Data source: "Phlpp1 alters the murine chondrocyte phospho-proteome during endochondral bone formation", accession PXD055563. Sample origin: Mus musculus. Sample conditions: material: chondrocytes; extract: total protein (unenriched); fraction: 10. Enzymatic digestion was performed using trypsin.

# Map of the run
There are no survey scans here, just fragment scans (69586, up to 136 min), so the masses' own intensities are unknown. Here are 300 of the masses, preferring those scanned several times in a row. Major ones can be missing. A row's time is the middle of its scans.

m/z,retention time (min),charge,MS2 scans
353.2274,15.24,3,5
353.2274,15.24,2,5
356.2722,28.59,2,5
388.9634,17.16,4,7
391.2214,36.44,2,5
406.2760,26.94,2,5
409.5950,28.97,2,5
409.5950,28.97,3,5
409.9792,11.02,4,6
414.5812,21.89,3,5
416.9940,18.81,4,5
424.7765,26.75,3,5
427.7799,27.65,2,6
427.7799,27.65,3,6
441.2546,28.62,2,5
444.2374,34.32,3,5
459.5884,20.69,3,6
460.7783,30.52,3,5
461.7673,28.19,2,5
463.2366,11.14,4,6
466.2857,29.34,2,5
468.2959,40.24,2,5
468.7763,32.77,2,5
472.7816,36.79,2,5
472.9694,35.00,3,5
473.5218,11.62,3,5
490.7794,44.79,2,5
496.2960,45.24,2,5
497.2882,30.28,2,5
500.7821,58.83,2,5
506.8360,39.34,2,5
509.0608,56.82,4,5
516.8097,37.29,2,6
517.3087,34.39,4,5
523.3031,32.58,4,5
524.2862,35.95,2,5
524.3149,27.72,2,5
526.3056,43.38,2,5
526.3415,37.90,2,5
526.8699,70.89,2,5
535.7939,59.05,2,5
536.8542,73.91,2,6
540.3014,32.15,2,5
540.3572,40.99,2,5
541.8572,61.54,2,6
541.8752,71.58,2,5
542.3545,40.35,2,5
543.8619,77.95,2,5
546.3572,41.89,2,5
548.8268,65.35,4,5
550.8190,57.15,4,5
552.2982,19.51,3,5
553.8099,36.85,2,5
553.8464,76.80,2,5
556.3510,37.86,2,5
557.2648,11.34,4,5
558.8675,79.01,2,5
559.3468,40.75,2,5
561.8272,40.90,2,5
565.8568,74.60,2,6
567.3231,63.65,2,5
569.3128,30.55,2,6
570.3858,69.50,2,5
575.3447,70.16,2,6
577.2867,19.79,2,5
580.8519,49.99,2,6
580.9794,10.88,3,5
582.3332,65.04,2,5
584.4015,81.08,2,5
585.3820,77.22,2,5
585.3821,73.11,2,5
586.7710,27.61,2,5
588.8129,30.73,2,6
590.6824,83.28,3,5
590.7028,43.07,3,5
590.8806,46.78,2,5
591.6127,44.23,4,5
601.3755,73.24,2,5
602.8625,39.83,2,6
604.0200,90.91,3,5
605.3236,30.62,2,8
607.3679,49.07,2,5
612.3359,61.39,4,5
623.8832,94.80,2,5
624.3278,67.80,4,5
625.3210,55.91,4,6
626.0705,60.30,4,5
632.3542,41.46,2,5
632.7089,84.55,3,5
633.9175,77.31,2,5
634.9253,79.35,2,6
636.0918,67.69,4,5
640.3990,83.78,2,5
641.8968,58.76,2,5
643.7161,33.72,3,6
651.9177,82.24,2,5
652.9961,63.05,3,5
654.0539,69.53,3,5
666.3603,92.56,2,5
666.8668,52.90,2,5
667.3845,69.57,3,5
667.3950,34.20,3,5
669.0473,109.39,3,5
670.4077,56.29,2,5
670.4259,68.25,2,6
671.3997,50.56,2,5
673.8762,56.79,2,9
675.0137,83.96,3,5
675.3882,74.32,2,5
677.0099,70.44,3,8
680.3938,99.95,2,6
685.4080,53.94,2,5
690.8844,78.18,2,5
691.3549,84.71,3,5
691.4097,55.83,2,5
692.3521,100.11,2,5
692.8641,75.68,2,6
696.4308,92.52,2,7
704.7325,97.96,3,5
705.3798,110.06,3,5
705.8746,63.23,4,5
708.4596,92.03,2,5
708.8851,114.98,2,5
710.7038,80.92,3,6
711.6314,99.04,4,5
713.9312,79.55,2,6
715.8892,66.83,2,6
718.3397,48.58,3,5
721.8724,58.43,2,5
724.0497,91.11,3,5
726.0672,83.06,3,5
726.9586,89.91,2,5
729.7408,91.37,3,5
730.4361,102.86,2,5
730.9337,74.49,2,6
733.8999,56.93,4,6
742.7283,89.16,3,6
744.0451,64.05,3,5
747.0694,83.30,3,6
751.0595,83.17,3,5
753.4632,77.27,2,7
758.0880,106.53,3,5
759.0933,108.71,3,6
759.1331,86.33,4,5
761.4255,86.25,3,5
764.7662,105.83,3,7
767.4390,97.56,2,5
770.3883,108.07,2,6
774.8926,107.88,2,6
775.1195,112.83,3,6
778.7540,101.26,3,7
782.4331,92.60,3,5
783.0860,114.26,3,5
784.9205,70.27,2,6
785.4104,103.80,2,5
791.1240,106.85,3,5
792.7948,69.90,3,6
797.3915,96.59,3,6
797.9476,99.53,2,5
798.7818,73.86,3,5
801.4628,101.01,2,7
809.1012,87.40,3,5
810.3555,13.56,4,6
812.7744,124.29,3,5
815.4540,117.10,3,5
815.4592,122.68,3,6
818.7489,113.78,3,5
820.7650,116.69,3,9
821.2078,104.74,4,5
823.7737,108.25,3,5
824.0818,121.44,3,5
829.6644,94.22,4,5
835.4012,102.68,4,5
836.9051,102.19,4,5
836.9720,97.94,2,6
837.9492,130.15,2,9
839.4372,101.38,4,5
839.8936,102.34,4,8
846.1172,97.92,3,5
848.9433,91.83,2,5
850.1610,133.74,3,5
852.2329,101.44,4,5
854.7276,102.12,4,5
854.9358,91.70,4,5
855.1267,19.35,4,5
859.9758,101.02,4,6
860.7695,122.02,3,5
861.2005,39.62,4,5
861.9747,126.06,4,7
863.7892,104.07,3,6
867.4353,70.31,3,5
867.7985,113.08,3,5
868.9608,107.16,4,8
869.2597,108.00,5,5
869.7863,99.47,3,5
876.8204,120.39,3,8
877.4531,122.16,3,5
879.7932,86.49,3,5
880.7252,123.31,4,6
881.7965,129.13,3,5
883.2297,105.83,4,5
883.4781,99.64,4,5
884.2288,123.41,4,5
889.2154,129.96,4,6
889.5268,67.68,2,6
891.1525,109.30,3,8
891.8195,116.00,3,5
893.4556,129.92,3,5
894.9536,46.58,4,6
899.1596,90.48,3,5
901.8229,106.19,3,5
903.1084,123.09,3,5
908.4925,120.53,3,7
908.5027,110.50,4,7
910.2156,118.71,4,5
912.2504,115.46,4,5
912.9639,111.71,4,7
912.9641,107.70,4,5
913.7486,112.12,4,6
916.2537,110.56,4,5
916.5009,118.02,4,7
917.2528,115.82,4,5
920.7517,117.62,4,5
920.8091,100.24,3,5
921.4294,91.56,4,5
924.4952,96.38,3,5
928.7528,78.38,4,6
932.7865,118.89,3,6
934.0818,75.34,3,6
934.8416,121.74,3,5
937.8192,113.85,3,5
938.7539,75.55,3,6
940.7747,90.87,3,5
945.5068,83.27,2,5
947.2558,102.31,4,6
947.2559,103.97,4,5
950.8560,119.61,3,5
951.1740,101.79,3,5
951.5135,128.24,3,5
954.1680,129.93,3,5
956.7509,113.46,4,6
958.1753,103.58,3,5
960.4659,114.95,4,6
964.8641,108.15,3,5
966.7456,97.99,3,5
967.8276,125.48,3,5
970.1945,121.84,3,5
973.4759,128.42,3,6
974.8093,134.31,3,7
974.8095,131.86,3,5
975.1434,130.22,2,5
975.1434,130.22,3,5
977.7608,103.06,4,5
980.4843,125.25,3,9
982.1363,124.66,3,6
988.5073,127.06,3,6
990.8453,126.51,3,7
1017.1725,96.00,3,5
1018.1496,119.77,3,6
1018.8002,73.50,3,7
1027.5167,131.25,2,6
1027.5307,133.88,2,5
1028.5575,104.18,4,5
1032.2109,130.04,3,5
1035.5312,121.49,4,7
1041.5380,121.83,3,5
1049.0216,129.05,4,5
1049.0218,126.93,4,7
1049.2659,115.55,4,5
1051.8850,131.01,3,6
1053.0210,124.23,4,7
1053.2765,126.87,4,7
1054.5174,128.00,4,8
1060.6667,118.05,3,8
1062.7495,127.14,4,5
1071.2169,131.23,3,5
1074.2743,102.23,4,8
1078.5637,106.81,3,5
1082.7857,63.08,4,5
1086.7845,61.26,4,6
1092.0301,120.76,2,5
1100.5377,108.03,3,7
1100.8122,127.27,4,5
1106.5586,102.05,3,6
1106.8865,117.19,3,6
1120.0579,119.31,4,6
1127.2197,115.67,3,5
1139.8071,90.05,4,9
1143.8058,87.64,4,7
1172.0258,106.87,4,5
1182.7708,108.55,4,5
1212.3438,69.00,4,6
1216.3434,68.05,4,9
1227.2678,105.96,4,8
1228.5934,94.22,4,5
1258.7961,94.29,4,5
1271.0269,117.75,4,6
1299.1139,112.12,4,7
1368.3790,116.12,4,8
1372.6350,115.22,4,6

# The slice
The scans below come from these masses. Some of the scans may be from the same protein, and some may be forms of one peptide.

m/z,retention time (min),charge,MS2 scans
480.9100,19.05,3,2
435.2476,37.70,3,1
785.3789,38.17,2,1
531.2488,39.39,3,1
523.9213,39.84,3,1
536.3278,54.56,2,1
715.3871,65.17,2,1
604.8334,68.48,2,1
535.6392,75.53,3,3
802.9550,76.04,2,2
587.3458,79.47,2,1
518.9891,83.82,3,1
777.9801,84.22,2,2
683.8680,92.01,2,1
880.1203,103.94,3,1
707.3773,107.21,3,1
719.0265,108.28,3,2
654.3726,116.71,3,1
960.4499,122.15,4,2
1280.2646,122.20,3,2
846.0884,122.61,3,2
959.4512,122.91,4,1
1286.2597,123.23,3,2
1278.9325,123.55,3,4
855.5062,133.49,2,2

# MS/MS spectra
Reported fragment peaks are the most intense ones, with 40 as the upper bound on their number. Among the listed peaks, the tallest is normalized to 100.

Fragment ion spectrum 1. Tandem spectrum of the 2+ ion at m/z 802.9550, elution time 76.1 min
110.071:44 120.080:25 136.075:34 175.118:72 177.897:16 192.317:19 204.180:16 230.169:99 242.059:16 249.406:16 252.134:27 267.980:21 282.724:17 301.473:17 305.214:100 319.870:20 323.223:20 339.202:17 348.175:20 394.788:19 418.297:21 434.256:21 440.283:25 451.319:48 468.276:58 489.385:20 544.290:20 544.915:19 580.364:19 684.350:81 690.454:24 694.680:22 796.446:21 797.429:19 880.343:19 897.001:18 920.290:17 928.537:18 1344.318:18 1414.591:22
Peaks accounted for: 451.32 is y1, 580.36 is y2, 468.28 is b1, 684.35 is b3, 797.43 is b4, 440.28 is a1, 136.08 is imm(Y), 305.21 is tag ion
Match: (tmtpro)-YTDLVEEK(tmtpro)
Reliability: 0.95
Protein: Calpain-6 (Capn6, O35646)

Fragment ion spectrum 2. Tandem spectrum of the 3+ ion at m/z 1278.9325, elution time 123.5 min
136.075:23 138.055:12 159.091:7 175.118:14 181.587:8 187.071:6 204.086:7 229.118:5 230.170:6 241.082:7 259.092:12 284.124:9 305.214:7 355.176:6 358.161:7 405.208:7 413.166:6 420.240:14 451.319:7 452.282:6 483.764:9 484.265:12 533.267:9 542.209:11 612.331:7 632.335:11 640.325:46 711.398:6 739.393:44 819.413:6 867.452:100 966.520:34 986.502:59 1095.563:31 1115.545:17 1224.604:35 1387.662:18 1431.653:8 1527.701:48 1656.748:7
Peaks accounted for: 175.12 is y1, 405.21 is y3, 533.27 is y4, 632.34 is y5, 986.50 is y8, 1115.55 is y9, 1527.70 is y13, 1656.75 is y14, 420.24 is b1, 640.33 is b3, 739.39 is b4, 867.45 is b5, 966.52 is b6, 1095.56 is b7, 1224.60 is b8, 1387.66 is b9, 612.33 is a3, 711.40 is a4, 187.07 is int(AD), 229.12 is int(VE), 241.08 is int(EE-H2O), 259.09 is int(EE), 284.12 is int(EPG), 355.18 is int(PAW), 358.16 is int(VEE), 413.17 is int(EEPG), 542.21 is int(PGEEE), 136.08 is imm(Y), 159.09 is imm(W), 305.21 is tag ion
Match: (tmtpro)-DGYVQVEEYIADLYSEEPGEEEPAWVQTER
Reliability: 0.99
Protein: Reticulocalbin-3 (Rcn3, Q8BH97)

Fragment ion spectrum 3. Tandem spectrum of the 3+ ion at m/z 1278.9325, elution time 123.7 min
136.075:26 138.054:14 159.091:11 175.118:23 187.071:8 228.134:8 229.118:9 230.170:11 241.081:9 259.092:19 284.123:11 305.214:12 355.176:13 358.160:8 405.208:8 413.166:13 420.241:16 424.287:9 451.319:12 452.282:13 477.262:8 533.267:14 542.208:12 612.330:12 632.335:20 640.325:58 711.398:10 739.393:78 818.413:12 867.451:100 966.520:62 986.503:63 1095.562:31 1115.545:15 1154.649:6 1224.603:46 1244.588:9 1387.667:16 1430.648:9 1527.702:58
The same precursor as scan 2 and at about the same time. Recurring here: that scan's b9, y1, y3, y4, y5, y8, y9 and y13.
Peaks accounted for: 175.12 is y1, 405.21 is y3, 533.27 is y4, 632.34 is y5, 818.41 is y6, 986.50 is y8, 1115.55 is y9, 1244.59 is y10, 1430.65 is y12, 1527.70 is y13, 420.24 is b1, 477.26 is b2, 640.33 is b3, 739.39 is b4, 867.45 is b5, 966.52 is b6, 1095.56 is b7, 1224.60 is b8, 1387.67 is b9, 612.33 is a3, 711.40 is a4, 187.07 is int(AD), 228.13 is int(VQ), 229.12 is int(VE), 241.08 is int(EE-H2O), 259.09 is int(EE), 284.12 is int(EPG), 355.18 is int(PAW), 358.16 is int(VEE), 413.17 is int(EEPG), 542.21 is int(PGEEE), 136.08 is imm(Y), 159.09 is imm(W), 305.21 is tag ion
Match: (tmtpro)-DGYVQVEEYIADLYSEEPGEEEPAWVQTER
Reliability: 0.99
Protein: Reticulocalbin-3 (Rcn3, Q8BH97)

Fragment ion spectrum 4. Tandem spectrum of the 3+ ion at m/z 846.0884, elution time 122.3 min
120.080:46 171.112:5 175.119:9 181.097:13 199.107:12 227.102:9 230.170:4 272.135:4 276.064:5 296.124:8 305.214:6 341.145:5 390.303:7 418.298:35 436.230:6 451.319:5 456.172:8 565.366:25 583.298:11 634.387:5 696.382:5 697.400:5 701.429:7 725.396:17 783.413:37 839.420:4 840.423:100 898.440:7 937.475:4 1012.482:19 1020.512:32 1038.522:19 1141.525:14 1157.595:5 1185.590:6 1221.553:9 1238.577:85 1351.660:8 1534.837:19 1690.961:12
Peaks accounted for: 175.12 is y1, 436.23 is y3, 583.30 is y4, 696.38 is y5, 783.41 is y6, 898.44 is y7, 1012.48 is y8, 1141.53 is y9, 1238.58 is y10, 1351.66 is y11, 418.30 is b1, 565.37 is b2, 725.40 is b3, 840.42 is b4, 937.48 is b5, 1038.52 is b6, 1185.59 is b7, 272.14 is y2-NH3, 1221.55 is y10-NH3, 1020.51 is b6-H2O, 390.30 is a1, 697.40 is a3, 1157.60 is a7, 171.11 is int(PT-CO), 181.10 is int(PT-H2O), 199.11 is int(PT), 227.10 is int(PE), 276.06 is int(C(cam)D), 341.15 is int(PEN), 456.17 is int(PEND), 120.08 is imm(F), 305.21 is tag ion
Match: (tmtpro)-LFC(cam)DPTFLPENDSLFFNR
Reliability: 0.99
Protein: Calpain-6 (Capn6, O35646)

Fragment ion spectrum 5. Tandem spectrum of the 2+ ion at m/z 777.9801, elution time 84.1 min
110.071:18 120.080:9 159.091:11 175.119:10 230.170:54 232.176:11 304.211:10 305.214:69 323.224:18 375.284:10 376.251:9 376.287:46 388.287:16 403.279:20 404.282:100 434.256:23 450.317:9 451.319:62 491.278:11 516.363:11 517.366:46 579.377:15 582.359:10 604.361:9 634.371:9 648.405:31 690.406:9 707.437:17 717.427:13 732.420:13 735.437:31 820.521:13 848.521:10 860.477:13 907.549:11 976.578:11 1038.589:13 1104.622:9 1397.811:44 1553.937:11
Peaks accounted for: 451.32 is y1, 579.38 is y2, 707.44 is y3, 820.52 is y4, 907.55 is y5, 1038.59 is y6, 404.28 is b1, 517.37 is b2, 648.41 is b3, 735.44 is b4, 848.52 is b5, 976.58 is b6, 690.41 is y3-NH3, 717.43 is b4-H2O, 376.29 is a1, 305.21 is tag ion
Match: (tmtpro)-VIMSLQQK(tmtpro)
Reliability: 0.99
Protein: Calpain-6 (Capn6, O35646)

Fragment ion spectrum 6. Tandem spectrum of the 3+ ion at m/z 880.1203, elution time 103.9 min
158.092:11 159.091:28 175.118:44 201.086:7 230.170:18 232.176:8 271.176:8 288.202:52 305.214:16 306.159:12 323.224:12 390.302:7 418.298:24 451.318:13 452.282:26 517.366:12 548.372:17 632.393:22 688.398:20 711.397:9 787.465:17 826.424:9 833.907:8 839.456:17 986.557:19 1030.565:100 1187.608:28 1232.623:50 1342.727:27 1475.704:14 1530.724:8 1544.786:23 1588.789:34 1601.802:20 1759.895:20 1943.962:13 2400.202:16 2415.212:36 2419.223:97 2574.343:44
Peaks accounted for: 175.12 is y1, 288.20 is y2, 688.40 is y6, 787.47 is y7, 1030.57 is y9, 1232.62 is y11, 1475.70 is y14, 1588.79 is y15, 418.30 is b1, 517.37 is b2, 632.39 is b3, 158.09 is y1-NH3, 271.18 is y2-NH3, 986.56 is b6-CH4SO, 1342.73 is b10-CH4SO, 1544.79 is b12-CH4SO, 1601.80 is b13-CH4SO, 390.30 is a1, 201.09 is int(AE), 159.09 is imm(W), 305.21 is tag ion
Match: (tmtpro)-IVDRM(ox)DLAGDSDGWVSLAELR
Reliability: 0.99
Protein: Reticulocalbin-3 (Rcn3, Q8BH97)

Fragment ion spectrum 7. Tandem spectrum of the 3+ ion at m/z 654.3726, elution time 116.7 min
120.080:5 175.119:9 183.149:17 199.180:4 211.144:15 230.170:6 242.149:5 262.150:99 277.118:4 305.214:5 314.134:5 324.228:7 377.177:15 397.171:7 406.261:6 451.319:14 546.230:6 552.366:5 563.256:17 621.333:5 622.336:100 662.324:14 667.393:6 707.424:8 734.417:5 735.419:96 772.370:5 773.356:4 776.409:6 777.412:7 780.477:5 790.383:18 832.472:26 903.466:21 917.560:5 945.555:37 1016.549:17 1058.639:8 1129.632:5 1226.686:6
Peaks accounted for: 175.12 is y1, 262.15 is y2, 377.18 is y3, 563.26 is y4, 662.32 is y5, 790.38 is y6, 903.47 is y7, 1016.55 is y8, 1129.63 is y9, 1226.69 is y10, 406.26 is b1, 622.34 is b3, 735.42 is b4, 832.47 is b5, 945.56 is b6, 1058.64 is b7, 546.23 is y4-NH3, 772.37 is y6-H2O, 773.36 is y6-NH3, 707.42 is a4, 917.56 is a6, 183.15 is int(IP-CO), 211.14 is int(IP), 242.15 is int(IQ), 324.23 is int(IPI), 305.21 is tag ion
Match: (tmtpro)-TTDIPIIIQVWN(deam)SR
Reliability: 0.99
Protein: Calpain-6 (Capn6, O35646)

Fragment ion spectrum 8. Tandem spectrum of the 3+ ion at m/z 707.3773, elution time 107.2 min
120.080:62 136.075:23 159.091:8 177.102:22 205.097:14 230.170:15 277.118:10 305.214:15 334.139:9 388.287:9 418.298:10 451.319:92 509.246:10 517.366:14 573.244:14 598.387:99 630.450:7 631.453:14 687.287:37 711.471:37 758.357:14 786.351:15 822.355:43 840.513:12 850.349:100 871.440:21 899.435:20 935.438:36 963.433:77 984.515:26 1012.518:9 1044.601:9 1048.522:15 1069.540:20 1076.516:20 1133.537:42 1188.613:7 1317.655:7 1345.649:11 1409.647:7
Peaks accounted for: 451.32 is y1, 598.39 is y2, 711.47 is y3, 840.51 is y4, 1044.60 is y6, 573.24 is b5, 687.29 is b6, 850.35 is b7, 963.43 is b8, 1076.52 is b9, 1133.54 is b10, 1409.65 is b12, 509.25 is b5-CH4SO, 786.35 is b7-CH4SO, 899.44 is b8-CH4SO, 1012.52 is b9-CH4SO, 1069.54 is b10-CH4SO, 1345.65 is b12-CH4SO, 822.36 is a7, 935.44 is a8, 1048.52 is a9, 177.10 is int(GF-CO), 205.10 is int(GF), 277.12 is int(FE), 334.14 is int(GFE), 120.08 is imm(F), 136.08 is imm(Y), 305.21 is tag ion
Match: M(ox)GRPDNYIIGFELFK(tmtpro)
Reliability: 0.70
Other possibilities: MGRP(ox)DNYIIGFELFK(tmtpro) 0.30
The doubt is over which residue is modified.
Protein: Calpain-6 (Capn6, O35646)

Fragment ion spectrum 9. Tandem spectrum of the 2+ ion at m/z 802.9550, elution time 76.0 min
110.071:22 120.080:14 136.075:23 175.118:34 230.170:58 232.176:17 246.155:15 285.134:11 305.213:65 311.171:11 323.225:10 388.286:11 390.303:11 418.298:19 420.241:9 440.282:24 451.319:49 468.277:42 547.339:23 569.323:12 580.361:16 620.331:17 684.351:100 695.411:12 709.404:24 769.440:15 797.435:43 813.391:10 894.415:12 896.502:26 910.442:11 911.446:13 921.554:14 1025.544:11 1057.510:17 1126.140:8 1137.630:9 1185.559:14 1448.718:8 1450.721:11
The same precursor as scan 1 and at about the same time. The peaks in common include scan 1's b1, b3, b4, y1 and y2.
Peaks accounted for: 451.32 is y1, 580.36 is y2, 709.40 is y3, 921.55 is y5, 1137.63 is y7, 468.28 is b1, 569.32 is b2, 684.35 is b3, 797.44 is b4, 896.50 is b5, 1025.54 is b6, 440.28 is a1, 769.44 is a4, 136.08 is imm(Y), 305.21 is tag ion
Match: (tmtpro)-YTDLVEEK(tmtpro)
Reliability: 0.99
Protein: Calpain-6 (Capn6, O35646)

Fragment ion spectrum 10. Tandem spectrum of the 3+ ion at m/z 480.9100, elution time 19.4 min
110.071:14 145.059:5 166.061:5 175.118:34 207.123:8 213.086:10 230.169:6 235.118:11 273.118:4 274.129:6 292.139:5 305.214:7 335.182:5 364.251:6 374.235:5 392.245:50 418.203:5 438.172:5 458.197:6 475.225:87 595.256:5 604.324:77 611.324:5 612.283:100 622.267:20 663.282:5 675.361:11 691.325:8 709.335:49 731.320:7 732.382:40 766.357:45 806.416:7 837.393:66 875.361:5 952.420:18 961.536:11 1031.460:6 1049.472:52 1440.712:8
Peaks accounted for: 175.12 is y1, 418.20 is y3, 475.23 is y4, 612.28 is y5, 709.34 is y6, 766.36 is y7, 837.39 is y8, 952.42 is y9, 1049.47 is y10, 392.25 is b1, 604.32 is b3, 675.36 is b4, 732.38 is b5, 273.12 is y2-NH3, 458.20 is y4-NH3, 595.26 is y5-NH3, 691.33 is y6-H2O, 1031.46 is y10-H2O, 364.25 is a1, 1440.71 is prec, 207.12 is int(PH-CO), 213.09 is int(PD), 235.12 is int(PH), 292.14 is int(GPH), 438.17 is int(HGQD), 110.07 is imm(H), 305.21 is tag ion
Match: (tmtpro)-SPDAGPHGQDR
Reliability: 0.99
Protein: Reticulocalbin-3 (Rcn3, Q8BH97)

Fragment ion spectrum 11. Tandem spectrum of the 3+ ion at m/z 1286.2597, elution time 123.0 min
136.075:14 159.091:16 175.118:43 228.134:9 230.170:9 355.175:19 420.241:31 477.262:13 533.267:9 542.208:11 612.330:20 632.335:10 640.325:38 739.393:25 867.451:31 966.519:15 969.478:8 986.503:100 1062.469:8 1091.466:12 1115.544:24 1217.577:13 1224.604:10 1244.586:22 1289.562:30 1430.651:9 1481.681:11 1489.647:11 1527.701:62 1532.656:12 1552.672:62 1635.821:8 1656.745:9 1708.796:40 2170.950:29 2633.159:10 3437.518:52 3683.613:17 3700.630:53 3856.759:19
Against scan 2, the neutral mass is about 21.98 Da heavier. The peaks in common include scan 2's b8, y1, y4, y5, y8, y9, y13 and y14.
Peaks accounted for: 175.12 is y1, 533.27 is y4, 632.34 is y5, 986.50 is y8, 1115.54 is y9, 1244.59 is y10, 1430.65 is y12, 1527.70 is y13, 1656.75 is y14, 2633.16 is y22, 3437.52 is y29, 420.24 is b1, 477.26 is b2, 640.33 is b3, 739.39 is b4, 867.45 is b5, 966.52 is b6, 1224.60 is b8, 1708.80 is b12, 969.48 is y8-NH3, 612.33 is a3, 3856.76 is prec, 228.13 is int(VQ), 355.18 is int(PAW), 542.21 is int(PGEEE), 136.08 is imm(Y), 159.09 is imm(W)
Match: (tmtpro)-DGYVQVEEYIADLYSEEPGEEEPAWVQTER with a sodium ion in place of a proton (+21.982 Da) (unlocalised)
Reliability: 0.90
Protein: Reticulocalbin-3 (Rcn3, Q8BH97)

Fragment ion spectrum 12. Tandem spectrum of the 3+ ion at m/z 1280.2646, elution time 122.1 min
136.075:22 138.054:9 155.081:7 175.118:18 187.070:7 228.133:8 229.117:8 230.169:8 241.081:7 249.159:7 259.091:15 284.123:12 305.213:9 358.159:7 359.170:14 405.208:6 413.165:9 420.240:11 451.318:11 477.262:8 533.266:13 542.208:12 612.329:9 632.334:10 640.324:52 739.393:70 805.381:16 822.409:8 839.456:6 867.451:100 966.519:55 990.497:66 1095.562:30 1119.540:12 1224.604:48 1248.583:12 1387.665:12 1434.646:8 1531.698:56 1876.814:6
Compared with scan 2, this peptide measures about 4.00 Da heavier. Shared peaks include that scan's b6, b7, b8, b9, y1, y3, y4 and y5. Moved by the same mass: scan 2's y8 to 990.50, y9 to 1119.54, y13 to 1531.70.
Peaks accounted for: 175.12 is y1, 405.21 is y3, 533.27 is y4, 632.33 is y5, 822.41 is y6, 990.50 is y8, 1119.54 is y9, 1248.58 is y10, 1434.65 is y12, 1531.70 is y13, 1876.81 is y16, 420.24 is b1, 477.26 is b2, 640.32 is b3, 739.39 is b4, 867.45 is b5, 966.52 is b6, 1095.56 is b7, 1224.60 is b8, 1387.67 is b9, 805.38 is y6-NH3, 612.33 is a3, 839.46 is a5, 155.08 is int(PG), 187.07 is int(AD), 228.13 is int(VQ), 229.12 is int(VE), 241.08 is int(EE-H2O), 259.09 is int(EE), 284.12 is int(EPG), 358.16 is int(VEE), 359.17 is int(PAW(kyn)), 413.17 is int(EEPG), 542.21 is int(PGEEE), 136.08 is imm(Y), 305.21 is tag ion
Match: (tmtpro)-DGYVQVEEYIADLYSEEPGEEEPAW(kyn)VQTER
Reliability: 0.90
Protein: Reticulocalbin-3 (Rcn3, Q8BH97)

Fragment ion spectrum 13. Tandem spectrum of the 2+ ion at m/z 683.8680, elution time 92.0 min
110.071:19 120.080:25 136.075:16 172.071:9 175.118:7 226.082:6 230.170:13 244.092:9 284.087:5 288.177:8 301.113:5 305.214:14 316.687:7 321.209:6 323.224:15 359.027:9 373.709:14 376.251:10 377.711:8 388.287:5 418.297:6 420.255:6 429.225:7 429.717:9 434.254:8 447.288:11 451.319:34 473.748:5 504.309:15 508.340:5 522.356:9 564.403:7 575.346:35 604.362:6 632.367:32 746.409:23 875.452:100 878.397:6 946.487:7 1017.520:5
Peaks accounted for: 376.25 is b1, 447.29 is b2, 504.31 is b3, 575.35 is b4, 632.37 is b5, 746.41 is b6, 875.45 is b7, 946.49 is b8, 1017.52 is b9, 172.07 is int(GN), 226.08 is int(NE-H2O), 244.09 is int(NE), 301.11 is int(GNE), 120.08 is imm(F), 305.21 is tag ion
Match: (tmtpro)-AAGAGNEAAALF
Reliability: 0.99
Protein: Rabankyrin-5 (Ankfy1, Q810B6)

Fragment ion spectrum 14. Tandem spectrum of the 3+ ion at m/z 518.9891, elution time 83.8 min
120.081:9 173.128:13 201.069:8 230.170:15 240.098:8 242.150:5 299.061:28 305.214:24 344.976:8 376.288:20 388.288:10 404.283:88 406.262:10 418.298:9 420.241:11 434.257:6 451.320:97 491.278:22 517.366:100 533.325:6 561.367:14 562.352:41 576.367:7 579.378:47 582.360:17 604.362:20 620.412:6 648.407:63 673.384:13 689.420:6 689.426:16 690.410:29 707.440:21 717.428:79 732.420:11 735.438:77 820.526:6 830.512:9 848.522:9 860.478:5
The same neutral mass as scan 5, at another charge and at about the same time. Recurring here: that scan's b2, b3, b4, b5, y1, y2, y3 and y4.
Peaks accounted for: 451.32 is y1, 579.38 is y2, 707.44 is y3, 820.53 is y4, 404.28 is b1, 517.37 is b2, 648.41 is b3, 735.44 is b4, 848.52 is b5, 561.37 is y2-H2O, 562.35 is y2-NH3, 689.43 is y3-H2O, 690.41 is y3-NH3, 717.43 is b4-H2O, 830.51 is b5-H2O, 376.29 is a1, 620.41 is a3, 242.15 is int(LQ), 305.21 is tag ion
Match: (tmtpro)-VIMSLQQK(tmtpro)
Reliability: 0.99
Protein: Calpain-6 (Capn6, O35646)

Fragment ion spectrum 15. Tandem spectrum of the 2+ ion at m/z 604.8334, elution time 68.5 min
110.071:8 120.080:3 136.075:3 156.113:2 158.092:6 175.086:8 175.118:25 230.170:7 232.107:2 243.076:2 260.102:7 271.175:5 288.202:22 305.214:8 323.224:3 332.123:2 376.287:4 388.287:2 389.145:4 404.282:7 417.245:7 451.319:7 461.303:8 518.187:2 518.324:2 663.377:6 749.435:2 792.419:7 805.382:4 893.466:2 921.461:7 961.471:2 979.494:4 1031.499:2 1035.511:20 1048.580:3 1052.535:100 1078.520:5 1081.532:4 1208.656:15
Peaks accounted for: 175.12 is y1, 288.20 is y2, 417.25 is y3, 805.38 is y6, 404.28 is b1, 461.30 is b2, 663.38 is b3, 792.42 is b4, 921.46 is b5, 158.09 is y1-NH3, 271.18 is y2-NH3, 376.29 is a1, 893.47 is a5, 1208.66 is prec, 389.15 is int(GW(ox)E), 518.19 is int(GW(ox)EE), 305.21 is tag ion
Match: (tmtpro)-VGW(ox)EELR
Reliability: 0.90
Protein: Reticulocalbin-3 (Rcn3, Q8BH97)

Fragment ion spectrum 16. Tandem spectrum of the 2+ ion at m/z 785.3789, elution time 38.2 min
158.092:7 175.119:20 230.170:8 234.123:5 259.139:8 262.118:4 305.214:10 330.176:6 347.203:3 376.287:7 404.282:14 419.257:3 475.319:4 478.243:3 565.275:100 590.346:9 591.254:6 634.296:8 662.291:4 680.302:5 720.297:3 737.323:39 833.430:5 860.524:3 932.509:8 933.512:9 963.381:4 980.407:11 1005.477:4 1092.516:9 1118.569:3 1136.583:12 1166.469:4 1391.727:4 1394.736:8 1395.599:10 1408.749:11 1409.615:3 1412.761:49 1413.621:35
Peaks accounted for: 175.12 is y1, 347.20 is y3, 478.24 is y4, 565.28 is y5, 680.30 is y6, 737.32 is y7, 980.41 is y9, 1166.47 is y11, 404.28 is b1, 475.32 is b2, 590.35 is b3, 833.43 is b5, 1005.48 is b7, 1092.52 is b8, 158.09 is y1-NH3, 259.14 is y2-NH3, 330.18 is y3-NH3, 662.29 is y6-H2O, 720.30 is y7-NH3, 963.38 is y9-NH3, 376.29 is a1, 305.21 is tag ion
Match: (tmtpro)-VADQDGDSMATR
Reliability: 0.99
Protein: Reticulocalbin-3 (Rcn3, Q8BH97)

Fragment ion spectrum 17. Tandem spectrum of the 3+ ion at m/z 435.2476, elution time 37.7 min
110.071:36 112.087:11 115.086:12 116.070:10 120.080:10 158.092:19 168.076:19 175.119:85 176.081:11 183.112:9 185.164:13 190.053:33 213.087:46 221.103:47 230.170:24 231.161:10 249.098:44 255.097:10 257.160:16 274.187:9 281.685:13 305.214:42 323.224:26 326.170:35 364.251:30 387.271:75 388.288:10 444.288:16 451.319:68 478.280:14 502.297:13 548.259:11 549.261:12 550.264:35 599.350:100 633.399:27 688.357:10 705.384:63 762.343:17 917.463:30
Peaks accounted for: 175.12 is y1, 274.19 is y2, 387.27 is y3, 502.30 is y4, 599.35 is y5, 231.16 is b1++, 705.38 is b3, 917.46 is b5, 158.09 is y1-NH3, 257.16 is y2-NH3, 688.36 is b3-NH3, 326.17 is int(PDL), 112.09 is imm(R-NH3), 305.21 is tag ion
Match: (tmtpro)-REDPDLVR
Reliability: 0.99
Protein: a variant or close relative of Sister chromatid cohesion protein PDS5 homolog B (Pds5b, Q4VA53)

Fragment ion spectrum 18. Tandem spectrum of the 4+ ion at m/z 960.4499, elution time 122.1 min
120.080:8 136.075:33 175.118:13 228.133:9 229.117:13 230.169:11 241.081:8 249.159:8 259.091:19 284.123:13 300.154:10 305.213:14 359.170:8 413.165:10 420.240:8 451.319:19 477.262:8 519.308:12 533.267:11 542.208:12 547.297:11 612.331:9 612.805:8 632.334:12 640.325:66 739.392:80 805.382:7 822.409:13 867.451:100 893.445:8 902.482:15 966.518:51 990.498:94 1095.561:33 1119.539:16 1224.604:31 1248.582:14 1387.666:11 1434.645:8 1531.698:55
The same neutral mass as scan 12, at another charge and at about the same time. Recurring here: that scan's y4, y5, y6, y8, y9, y10, y12 and y13.
Peaks accounted for: 175.12 is y1, 533.27 is y4, 632.33 is y5, 822.41 is y6, 893.45 is y7, 990.50 is y8, 1119.54 is y9, 1248.58 is y10, 1434.65 is y12, 1531.70 is y13, 420.24 is b1, 477.26 is b2, 640.33 is b3, 739.39 is b4, 867.45 is b5, 966.52 is b6, 1095.56 is b7, 1224.60 is b8, 1387.67 is b9, 805.38 is y6-NH3, 612.33 is a3, 228.13 is int(VQ), 229.12 is int(VE), 241.08 is int(EE-H2O), 259.09 is int(EE), 284.12 is int(EPG), 300.15 is int(IAD), 359.17 is int(PAW(kyn)), 413.17 is int(EEPG), 542.21 is int(PGEEE), 136.08 is imm(Y), 305.21 is tag ion
Match: (tmtpro)-DGYVQVEEYIADLYSEEPGEEEPAW(kyn)VQTER
Reliability: 0.90
Protein: Reticulocalbin-3 (Rcn3, Q8BH97)

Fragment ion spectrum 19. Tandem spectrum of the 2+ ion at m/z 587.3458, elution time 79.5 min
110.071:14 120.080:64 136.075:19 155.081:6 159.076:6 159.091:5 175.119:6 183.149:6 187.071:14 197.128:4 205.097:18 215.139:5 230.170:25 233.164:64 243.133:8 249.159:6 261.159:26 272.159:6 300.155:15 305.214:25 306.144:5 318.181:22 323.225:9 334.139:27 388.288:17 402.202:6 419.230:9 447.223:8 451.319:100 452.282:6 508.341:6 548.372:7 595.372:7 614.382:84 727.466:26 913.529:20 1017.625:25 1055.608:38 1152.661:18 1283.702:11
Peaks accounted for: 451.32 is y1, 614.38 is y2, 727.47 is y3, 913.53 is y5, 261.16 is b2, 318.18 is b3, 447.22 is b4, 233.16 is a2, 419.23 is a4, 159.08 is int(GE-CO), 187.07 is int(GE), 205.10 is int(FG), 215.14 is int(EL-CO), 243.13 is int(EL), 300.16 is int(GEL), 334.14 is int(FGE), 120.08 is imm(F), 136.08 is imm(Y), 305.21 is tag ion
Match: LFGELYK(tmtpro)
Reliability: 0.98
Protein: Calpain-6 (Capn6, O35646)

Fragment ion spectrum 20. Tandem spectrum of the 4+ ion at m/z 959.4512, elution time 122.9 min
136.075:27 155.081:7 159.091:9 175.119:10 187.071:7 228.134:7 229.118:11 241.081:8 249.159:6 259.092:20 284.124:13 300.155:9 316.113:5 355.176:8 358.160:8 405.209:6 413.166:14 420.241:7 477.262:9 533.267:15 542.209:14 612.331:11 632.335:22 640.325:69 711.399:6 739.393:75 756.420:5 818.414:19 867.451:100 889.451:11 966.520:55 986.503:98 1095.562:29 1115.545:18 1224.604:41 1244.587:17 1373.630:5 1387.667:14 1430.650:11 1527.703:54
Same neutral mass as scan 2, at another charge. The peaks in common include scan 2's b9, y1, y3, y4, y5, y8, y9 and y13.
Peaks accounted for: 175.12 is y1, 405.21 is y3, 533.27 is y4, 632.34 is y5, 818.41 is y6, 889.45 is y7, 986.50 is y8, 1115.55 is y9, 1244.59 is y10, 1373.63 is y11, 1430.65 is y12, 1527.70 is y13, 420.24 is b1, 477.26 is b2, 640.33 is b3, 739.39 is b4, 867.45 is b5, 966.52 is b6, 1095.56 is b7, 1224.60 is b8, 1387.67 is b9, 612.33 is a3, 711.40 is a4, 155.08 is int(PG), 187.07 is int(AD), 228.13 is int(VQ), 229.12 is int(VE), 241.08 is int(EE-H2O), 259.09 is int(EE), 284.12 is int(EPG), 300.16 is int(IAD), 316.11 is int(GEE), 355.18 is int(PAW), 358.16 is int(VEE), 413.17 is int(EEPG), 542.21 is int(PGEEE), 136.08 is imm(Y), 159.09 is imm(W)
Match: (tmtpro)-DGYVQVEEYIADLYSEEPGEEEPAWVQTER
Reliability: 0.99
Protein: Reticulocalbin-3 (Rcn3, Q8BH97)

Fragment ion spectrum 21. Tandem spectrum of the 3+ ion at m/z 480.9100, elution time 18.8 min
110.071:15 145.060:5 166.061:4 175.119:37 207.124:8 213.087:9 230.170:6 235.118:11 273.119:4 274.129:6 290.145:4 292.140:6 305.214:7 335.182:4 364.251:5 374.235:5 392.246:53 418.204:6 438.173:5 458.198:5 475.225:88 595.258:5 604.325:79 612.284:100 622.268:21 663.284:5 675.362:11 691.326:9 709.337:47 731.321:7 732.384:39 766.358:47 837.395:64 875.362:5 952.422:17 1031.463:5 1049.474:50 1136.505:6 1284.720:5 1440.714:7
The same precursor as scan 10. Shared peaks include that scan's y3, y4, y5, y6, y7, y8, y9 and y10.
Peaks accounted for: 175.12 is y1, 290.15 is y2, 418.20 is y3, 475.23 is y4, 612.28 is y5, 709.34 is y6, 766.36 is y7, 837.40 is y8, 952.42 is y9, 1049.47 is y10, 392.25 is b1, 604.33 is b3, 675.36 is b4, 732.38 is b5, 273.12 is y2-NH3, 458.20 is y4-NH3, 595.26 is y5-NH3, 691.33 is y6-H2O, 1031.46 is y10-H2O, 364.25 is a1, 1440.71 is prec, 207.12 is int(PH-CO), 213.09 is int(PD), 235.12 is int(PH), 292.14 is int(GPH), 438.17 is int(HGQD), 110.07 is imm(H), 305.21 is tag ion
Match: (tmtpro)-SPDAGPHGQDR
Reliability: 0.99
Protein: Reticulocalbin-3 (Rcn3, Q8BH97)

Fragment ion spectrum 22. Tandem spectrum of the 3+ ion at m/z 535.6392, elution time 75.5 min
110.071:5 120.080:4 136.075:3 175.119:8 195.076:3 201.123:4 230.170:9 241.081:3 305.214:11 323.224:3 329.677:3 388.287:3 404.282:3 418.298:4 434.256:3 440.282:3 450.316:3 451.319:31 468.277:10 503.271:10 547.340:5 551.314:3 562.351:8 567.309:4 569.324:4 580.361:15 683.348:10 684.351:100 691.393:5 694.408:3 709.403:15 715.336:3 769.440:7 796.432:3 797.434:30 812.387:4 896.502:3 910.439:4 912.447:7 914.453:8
Same neutral mass as scan 1, in a different charge state. The peaks in common include scan 1's b1, b3, b4, y1 and y2.
Peaks accounted for: 451.32 is y1, 580.36 is y2, 709.40 is y3, 468.28 is b1, 569.32 is b2, 684.35 is b3, 797.43 is b4, 896.50 is b5, 562.35 is y2-H2O, 691.39 is y3-H2O, 551.31 is b2-H2O, 440.28 is a1, 769.44 is a4, 136.08 is imm(Y), 305.21 is tag ion
Match: (tmtpro)-YTDLVEEK(tmtpro)
Reliability: 0.99
Protein: Calpain-6 (Capn6, O35646)

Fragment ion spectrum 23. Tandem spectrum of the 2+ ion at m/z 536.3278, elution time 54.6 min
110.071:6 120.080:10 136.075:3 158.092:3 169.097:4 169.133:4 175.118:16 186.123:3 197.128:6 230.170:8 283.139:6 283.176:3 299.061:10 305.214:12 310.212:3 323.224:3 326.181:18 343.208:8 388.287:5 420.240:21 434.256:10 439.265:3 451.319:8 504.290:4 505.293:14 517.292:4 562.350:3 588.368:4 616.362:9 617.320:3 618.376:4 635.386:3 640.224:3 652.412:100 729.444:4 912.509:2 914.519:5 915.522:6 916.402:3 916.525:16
Peaks accounted for: 175.12 is y1, 343.21 is y3, 652.41 is y6, 420.24 is b1, 517.29 is b2, 616.36 is b3, 729.44 is b4, 158.09 is y1-NH3, 326.18 is y3-NH3, 439.27 is y4-NH3, 635.39 is y6-NH3, 588.37 is a3, 169.10 is int(PA), 169.13 is int(PV-CO), 197.13 is int(PV), 310.21 is int(PVL), 305.21 is tag ion
Match: (tmtpro)-DPVLPAR
Reliability: 0.98
Protein: Sister chromatid cohesion protein PDS5 homolog B (Pds5b, Q4VA53)

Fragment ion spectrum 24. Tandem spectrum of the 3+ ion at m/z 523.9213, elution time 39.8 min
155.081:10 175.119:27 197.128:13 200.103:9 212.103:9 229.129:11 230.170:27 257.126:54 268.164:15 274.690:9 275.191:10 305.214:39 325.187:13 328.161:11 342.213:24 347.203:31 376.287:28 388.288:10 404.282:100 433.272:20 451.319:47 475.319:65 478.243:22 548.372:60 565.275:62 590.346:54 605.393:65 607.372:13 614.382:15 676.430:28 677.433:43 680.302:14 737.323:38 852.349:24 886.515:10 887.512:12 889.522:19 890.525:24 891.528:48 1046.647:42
The same neutral mass as scan 16, at another charge, but 2 min later. Recurring here: that scan's b2, b3, y1, y3, y4, y5, y6 and y7.
Peaks accounted for: 175.12 is y1, 347.20 is y3, 478.24 is y4, 565.28 is y5, 680.30 is y6, 737.32 is y7, 852.35 is y8, 404.28 is b1, 475.32 is b2, 590.35 is b3, 376.29 is a1, 305.21 is tag ion
Match: (tmtpro)-VADQDGDSMATR
Reliability: 0.99
Protein: Reticulocalbin-3 (Rcn3, Q8BH97)

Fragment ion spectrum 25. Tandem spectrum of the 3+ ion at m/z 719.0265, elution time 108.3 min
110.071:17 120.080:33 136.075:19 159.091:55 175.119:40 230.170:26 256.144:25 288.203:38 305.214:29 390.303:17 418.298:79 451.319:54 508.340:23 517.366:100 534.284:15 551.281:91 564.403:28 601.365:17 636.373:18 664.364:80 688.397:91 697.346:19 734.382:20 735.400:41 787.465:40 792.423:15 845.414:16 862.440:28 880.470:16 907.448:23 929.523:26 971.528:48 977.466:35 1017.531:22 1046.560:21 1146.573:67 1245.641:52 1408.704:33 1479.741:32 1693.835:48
Relative to scan 6, this peptide measures about 483.28 Da lighter. Shared peaks include that scan's y1, y2, y6 and y7.
Peaks accounted for: 175.12 is y1, 288.20 is y2, 601.37 is y5, 688.40 is y6, 787.47 is y7, 1046.56 is y9, 551.28 is b2, 664.36 is b3, 735.40 is b4, 792.42 is b5, 907.45 is b6, 971.53 is y8-H2O, 636.37 is a3, 159.09 is imm(W), 305.21 is tag ion
Match: (tmtpro)-MDLAGDSDGW(ox)VSLAELR
Reliability: 0.75
Protein: Reticulocalbin-3 (Rcn3, Q8BH97), if the peptide is right

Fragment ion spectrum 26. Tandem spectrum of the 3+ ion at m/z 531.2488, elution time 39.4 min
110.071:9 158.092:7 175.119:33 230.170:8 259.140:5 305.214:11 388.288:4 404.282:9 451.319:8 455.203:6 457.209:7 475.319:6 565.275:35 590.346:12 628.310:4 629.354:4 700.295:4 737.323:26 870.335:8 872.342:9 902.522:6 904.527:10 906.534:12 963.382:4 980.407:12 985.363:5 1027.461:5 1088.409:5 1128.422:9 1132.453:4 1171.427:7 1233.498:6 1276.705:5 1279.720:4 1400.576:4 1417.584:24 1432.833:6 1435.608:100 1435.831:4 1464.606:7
Against scan 16, this peptide measures about 21.98 Da heavier. The peaks in common include scan 16's b1, b2, y1, y5, y7 and y9. Shifted by that mass: scan 16's b7 to 1027.46.
Peaks accounted for: 175.12 is y1, 565.28 is y5, 737.32 is y7, 980.41 is y9, 404.28 is b1, 475.32 is b2, 1027.46 is b7, 158.09 is y1-NH3, 259.14 is y2-NH3, 963.38 is y9-NH3, 1171.43 is y11-NH3, 305.21 is tag ion
Match: (tmtpro)-VADQDGDSMATR with a sodium ion in place of a proton (+21.982 Da) (unlocalised)
Reliability: 0.90
Protein: Reticulocalbin-3 (Rcn3, Q8BH97)

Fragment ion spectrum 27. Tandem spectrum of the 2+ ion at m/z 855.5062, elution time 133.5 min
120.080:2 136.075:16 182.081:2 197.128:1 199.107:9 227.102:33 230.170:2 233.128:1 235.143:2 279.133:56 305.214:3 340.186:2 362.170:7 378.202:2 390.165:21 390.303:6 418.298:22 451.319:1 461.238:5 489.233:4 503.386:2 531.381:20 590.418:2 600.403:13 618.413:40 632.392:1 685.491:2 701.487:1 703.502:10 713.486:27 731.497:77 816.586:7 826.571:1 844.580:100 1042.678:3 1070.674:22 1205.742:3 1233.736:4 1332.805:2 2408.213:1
Peaks accounted for: 182.08 is y1, 279.13 is y2, 378.20 is y3, 418.30 is b1, 531.38 is b2, 618.41 is b3, 731.50 is b4, 844.58 is b5, 1070.67 is b7, 1233.74 is b8, 1332.81 is b9, 600.40 is b3-H2O, 713.49 is b4-H2O, 826.57 is b5-H2O, 390.30 is a1, 503.39 is a2, 590.42 is a3, 703.50 is a4, 816.59 is a5, 1042.68 is a7, 1205.74 is a8, 197.13 is int(VP), 199.11 is int(PE-CO), 227.10 is int(PE), 340.19 is int(LPE), 390.17 is int(PEY), 489.23 is int(PEYV), 136.08 is imm(Y), 305.21 is tag ion
Match: (tmtpro)-LLSLLPEYVVPY
Reliability: 0.99
Protein: Sister chromatid cohesion protein PDS5 homolog B (Pds5b, Q4VA53) (or a close relative)

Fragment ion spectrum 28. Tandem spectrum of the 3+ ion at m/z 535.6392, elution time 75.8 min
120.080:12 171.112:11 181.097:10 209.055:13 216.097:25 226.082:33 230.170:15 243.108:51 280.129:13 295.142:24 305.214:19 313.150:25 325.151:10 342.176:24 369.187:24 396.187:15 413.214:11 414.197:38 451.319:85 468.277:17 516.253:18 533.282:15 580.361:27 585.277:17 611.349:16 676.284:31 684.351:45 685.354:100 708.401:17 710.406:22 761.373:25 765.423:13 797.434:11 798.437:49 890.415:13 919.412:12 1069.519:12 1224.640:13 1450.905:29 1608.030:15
The same precursor as scan 22 and at about the same time. The peaks in common include scan 22's b1, b3, b4, y1 and y2.
Peaks accounted for: 451.32 is y1, 580.36 is y2, 468.28 is b1, 684.35 is b3, 797.43 is b4, 305.21 is tag ion
Match: (tmtpro)-YTDLVEEK(tmtpro)
Reliability: 0.98
Protein: Calpain-6 (Capn6, O35646)

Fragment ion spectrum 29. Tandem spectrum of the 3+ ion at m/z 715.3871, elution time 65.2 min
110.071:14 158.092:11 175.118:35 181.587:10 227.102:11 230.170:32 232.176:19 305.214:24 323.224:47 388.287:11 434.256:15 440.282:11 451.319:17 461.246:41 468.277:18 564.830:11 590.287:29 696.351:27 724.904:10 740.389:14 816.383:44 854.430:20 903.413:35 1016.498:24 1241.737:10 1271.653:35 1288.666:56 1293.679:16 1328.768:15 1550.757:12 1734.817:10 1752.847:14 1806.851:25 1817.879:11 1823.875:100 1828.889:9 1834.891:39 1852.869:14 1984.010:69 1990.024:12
Peaks accounted for: 175.12 is y1, 461.25 is y4, 590.29 is y5, 816.38 is y7, 903.41 is y8, 1016.50 is y9, 724.90 is y10++, 434.26 is b1, 696.35 is b3, 564.83 is b4++, 1241.74 is b5, 1328.77 is b6, 158.09 is y1-NH3, 305.21 is tag ion
Match: (tmtpro)-EFDK(tmtpro)LSPEESQAR
Reliability: 0.99
Protein: Reticulocalbin-3 (Rcn3, Q8BH97)

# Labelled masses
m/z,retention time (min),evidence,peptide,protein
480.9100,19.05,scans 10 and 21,(tmtpro)-SPDAGPHGQDR,Rcn3
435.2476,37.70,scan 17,(tmtpro)-REDPDLVR,a variant or close relative of Pds5b
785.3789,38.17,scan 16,(tmtpro)-VADQDGDSMATR,Rcn3
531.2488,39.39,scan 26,(tmtpro)-VADQDGDSMATR + a sodium ion in place of a proton (+21.982 Da) (site open),Rcn3
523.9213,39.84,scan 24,(tmtpro)-VADQDGDSMATR,Rcn3
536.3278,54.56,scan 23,(tmtpro)-DPVLPAR,Pds5b
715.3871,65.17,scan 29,(tmtpro)-EFDK(tmtpro)LSPEESQAR,Rcn3
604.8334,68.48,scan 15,(tmtpro)-VGW(ox)EELR,Rcn3
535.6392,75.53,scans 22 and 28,(tmtpro)-YTDLVEEK(tmtpro),Capn6
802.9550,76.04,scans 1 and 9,(tmtpro)-YTDLVEEK(tmtpro),Capn6
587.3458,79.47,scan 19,LFGELYK(tmtpro),Capn6
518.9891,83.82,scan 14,(tmtpro)-VIMSLQQK(tmtpro),Capn6
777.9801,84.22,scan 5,(tmtpro)-VIMSLQQK(tmtpro),Capn6
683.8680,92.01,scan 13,(tmtpro)-AAGAGNEAAALF,Ankfy1
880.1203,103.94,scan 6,(tmtpro)-IVDRM(ox)DLAGDSDGWVSLAELR,Rcn3
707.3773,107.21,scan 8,M(ox)GRPDNYIIGFELFK(tmtpro) (site uncertain),Capn6
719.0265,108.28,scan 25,(tmtpro)-MDLAGDSDGW(ox)VSLAELR (uncertain),"Rcn3, if the peptide is right"
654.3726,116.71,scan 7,(tmtpro)-TTDIPIIIQVWN(deam)SR,Capn6
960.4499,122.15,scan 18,(tmtpro)-DGYVQVEEYIADLYSEEPGEEEPAW(kyn)VQTER,Rcn3
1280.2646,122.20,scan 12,(tmtpro)-DGYVQVEEYIADLYSEEPGEEEPAW(kyn)VQTER,Rcn3
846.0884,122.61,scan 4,(tmtpro)-LFC(cam)DPTFLPENDSLFFNR,Capn6
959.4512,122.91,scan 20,(tmtpro)-DGYVQVEEYIADLYSEEPGEEEPAWVQTER,Rcn3
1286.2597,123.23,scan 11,(tmtpro)-DGYVQVEEYIADLYSEEPGEEEPAWVQTER with a sodium ion in place of a proton (+21.982 Da); the site is not settled,Rcn3
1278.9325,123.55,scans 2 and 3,(tmtpro)-DGYVQVEEYIADLYSEEPGEEEPAWVQTER,Rcn3
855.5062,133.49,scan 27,(tmtpro)-LLSLLPEYVVPY,Pds5b (or a close relative)

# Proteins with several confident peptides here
- Scans 1, 4, 5, 7, 8, 9, 14, 19, 22 and 28: 6 peptides of Calpain-6 (Capn6, O35646). These scans cover residues 26-43, 204-211, 214-220, 398-405, 413-427 and 573-586 of its 641 residues.
- Scans 2, 3, 6, 10, 11, 12, 15, 16, 18, 20, 21, 24, 26 and 29: 6 peptides of Reticulocalbin-3 (Rcn3, Q8BH97). These scans cover residues 23-33, 67-79, 83-103, 133-139, 174-185 and 217-246 of its 328 residues. Scan 25 may belong here too.
- Scans 17, 23 and 27: 3 peptides of Sister chromatid cohesion protein PDS5 homolog B (Pds5b, Q4VA53) or of its close relatives.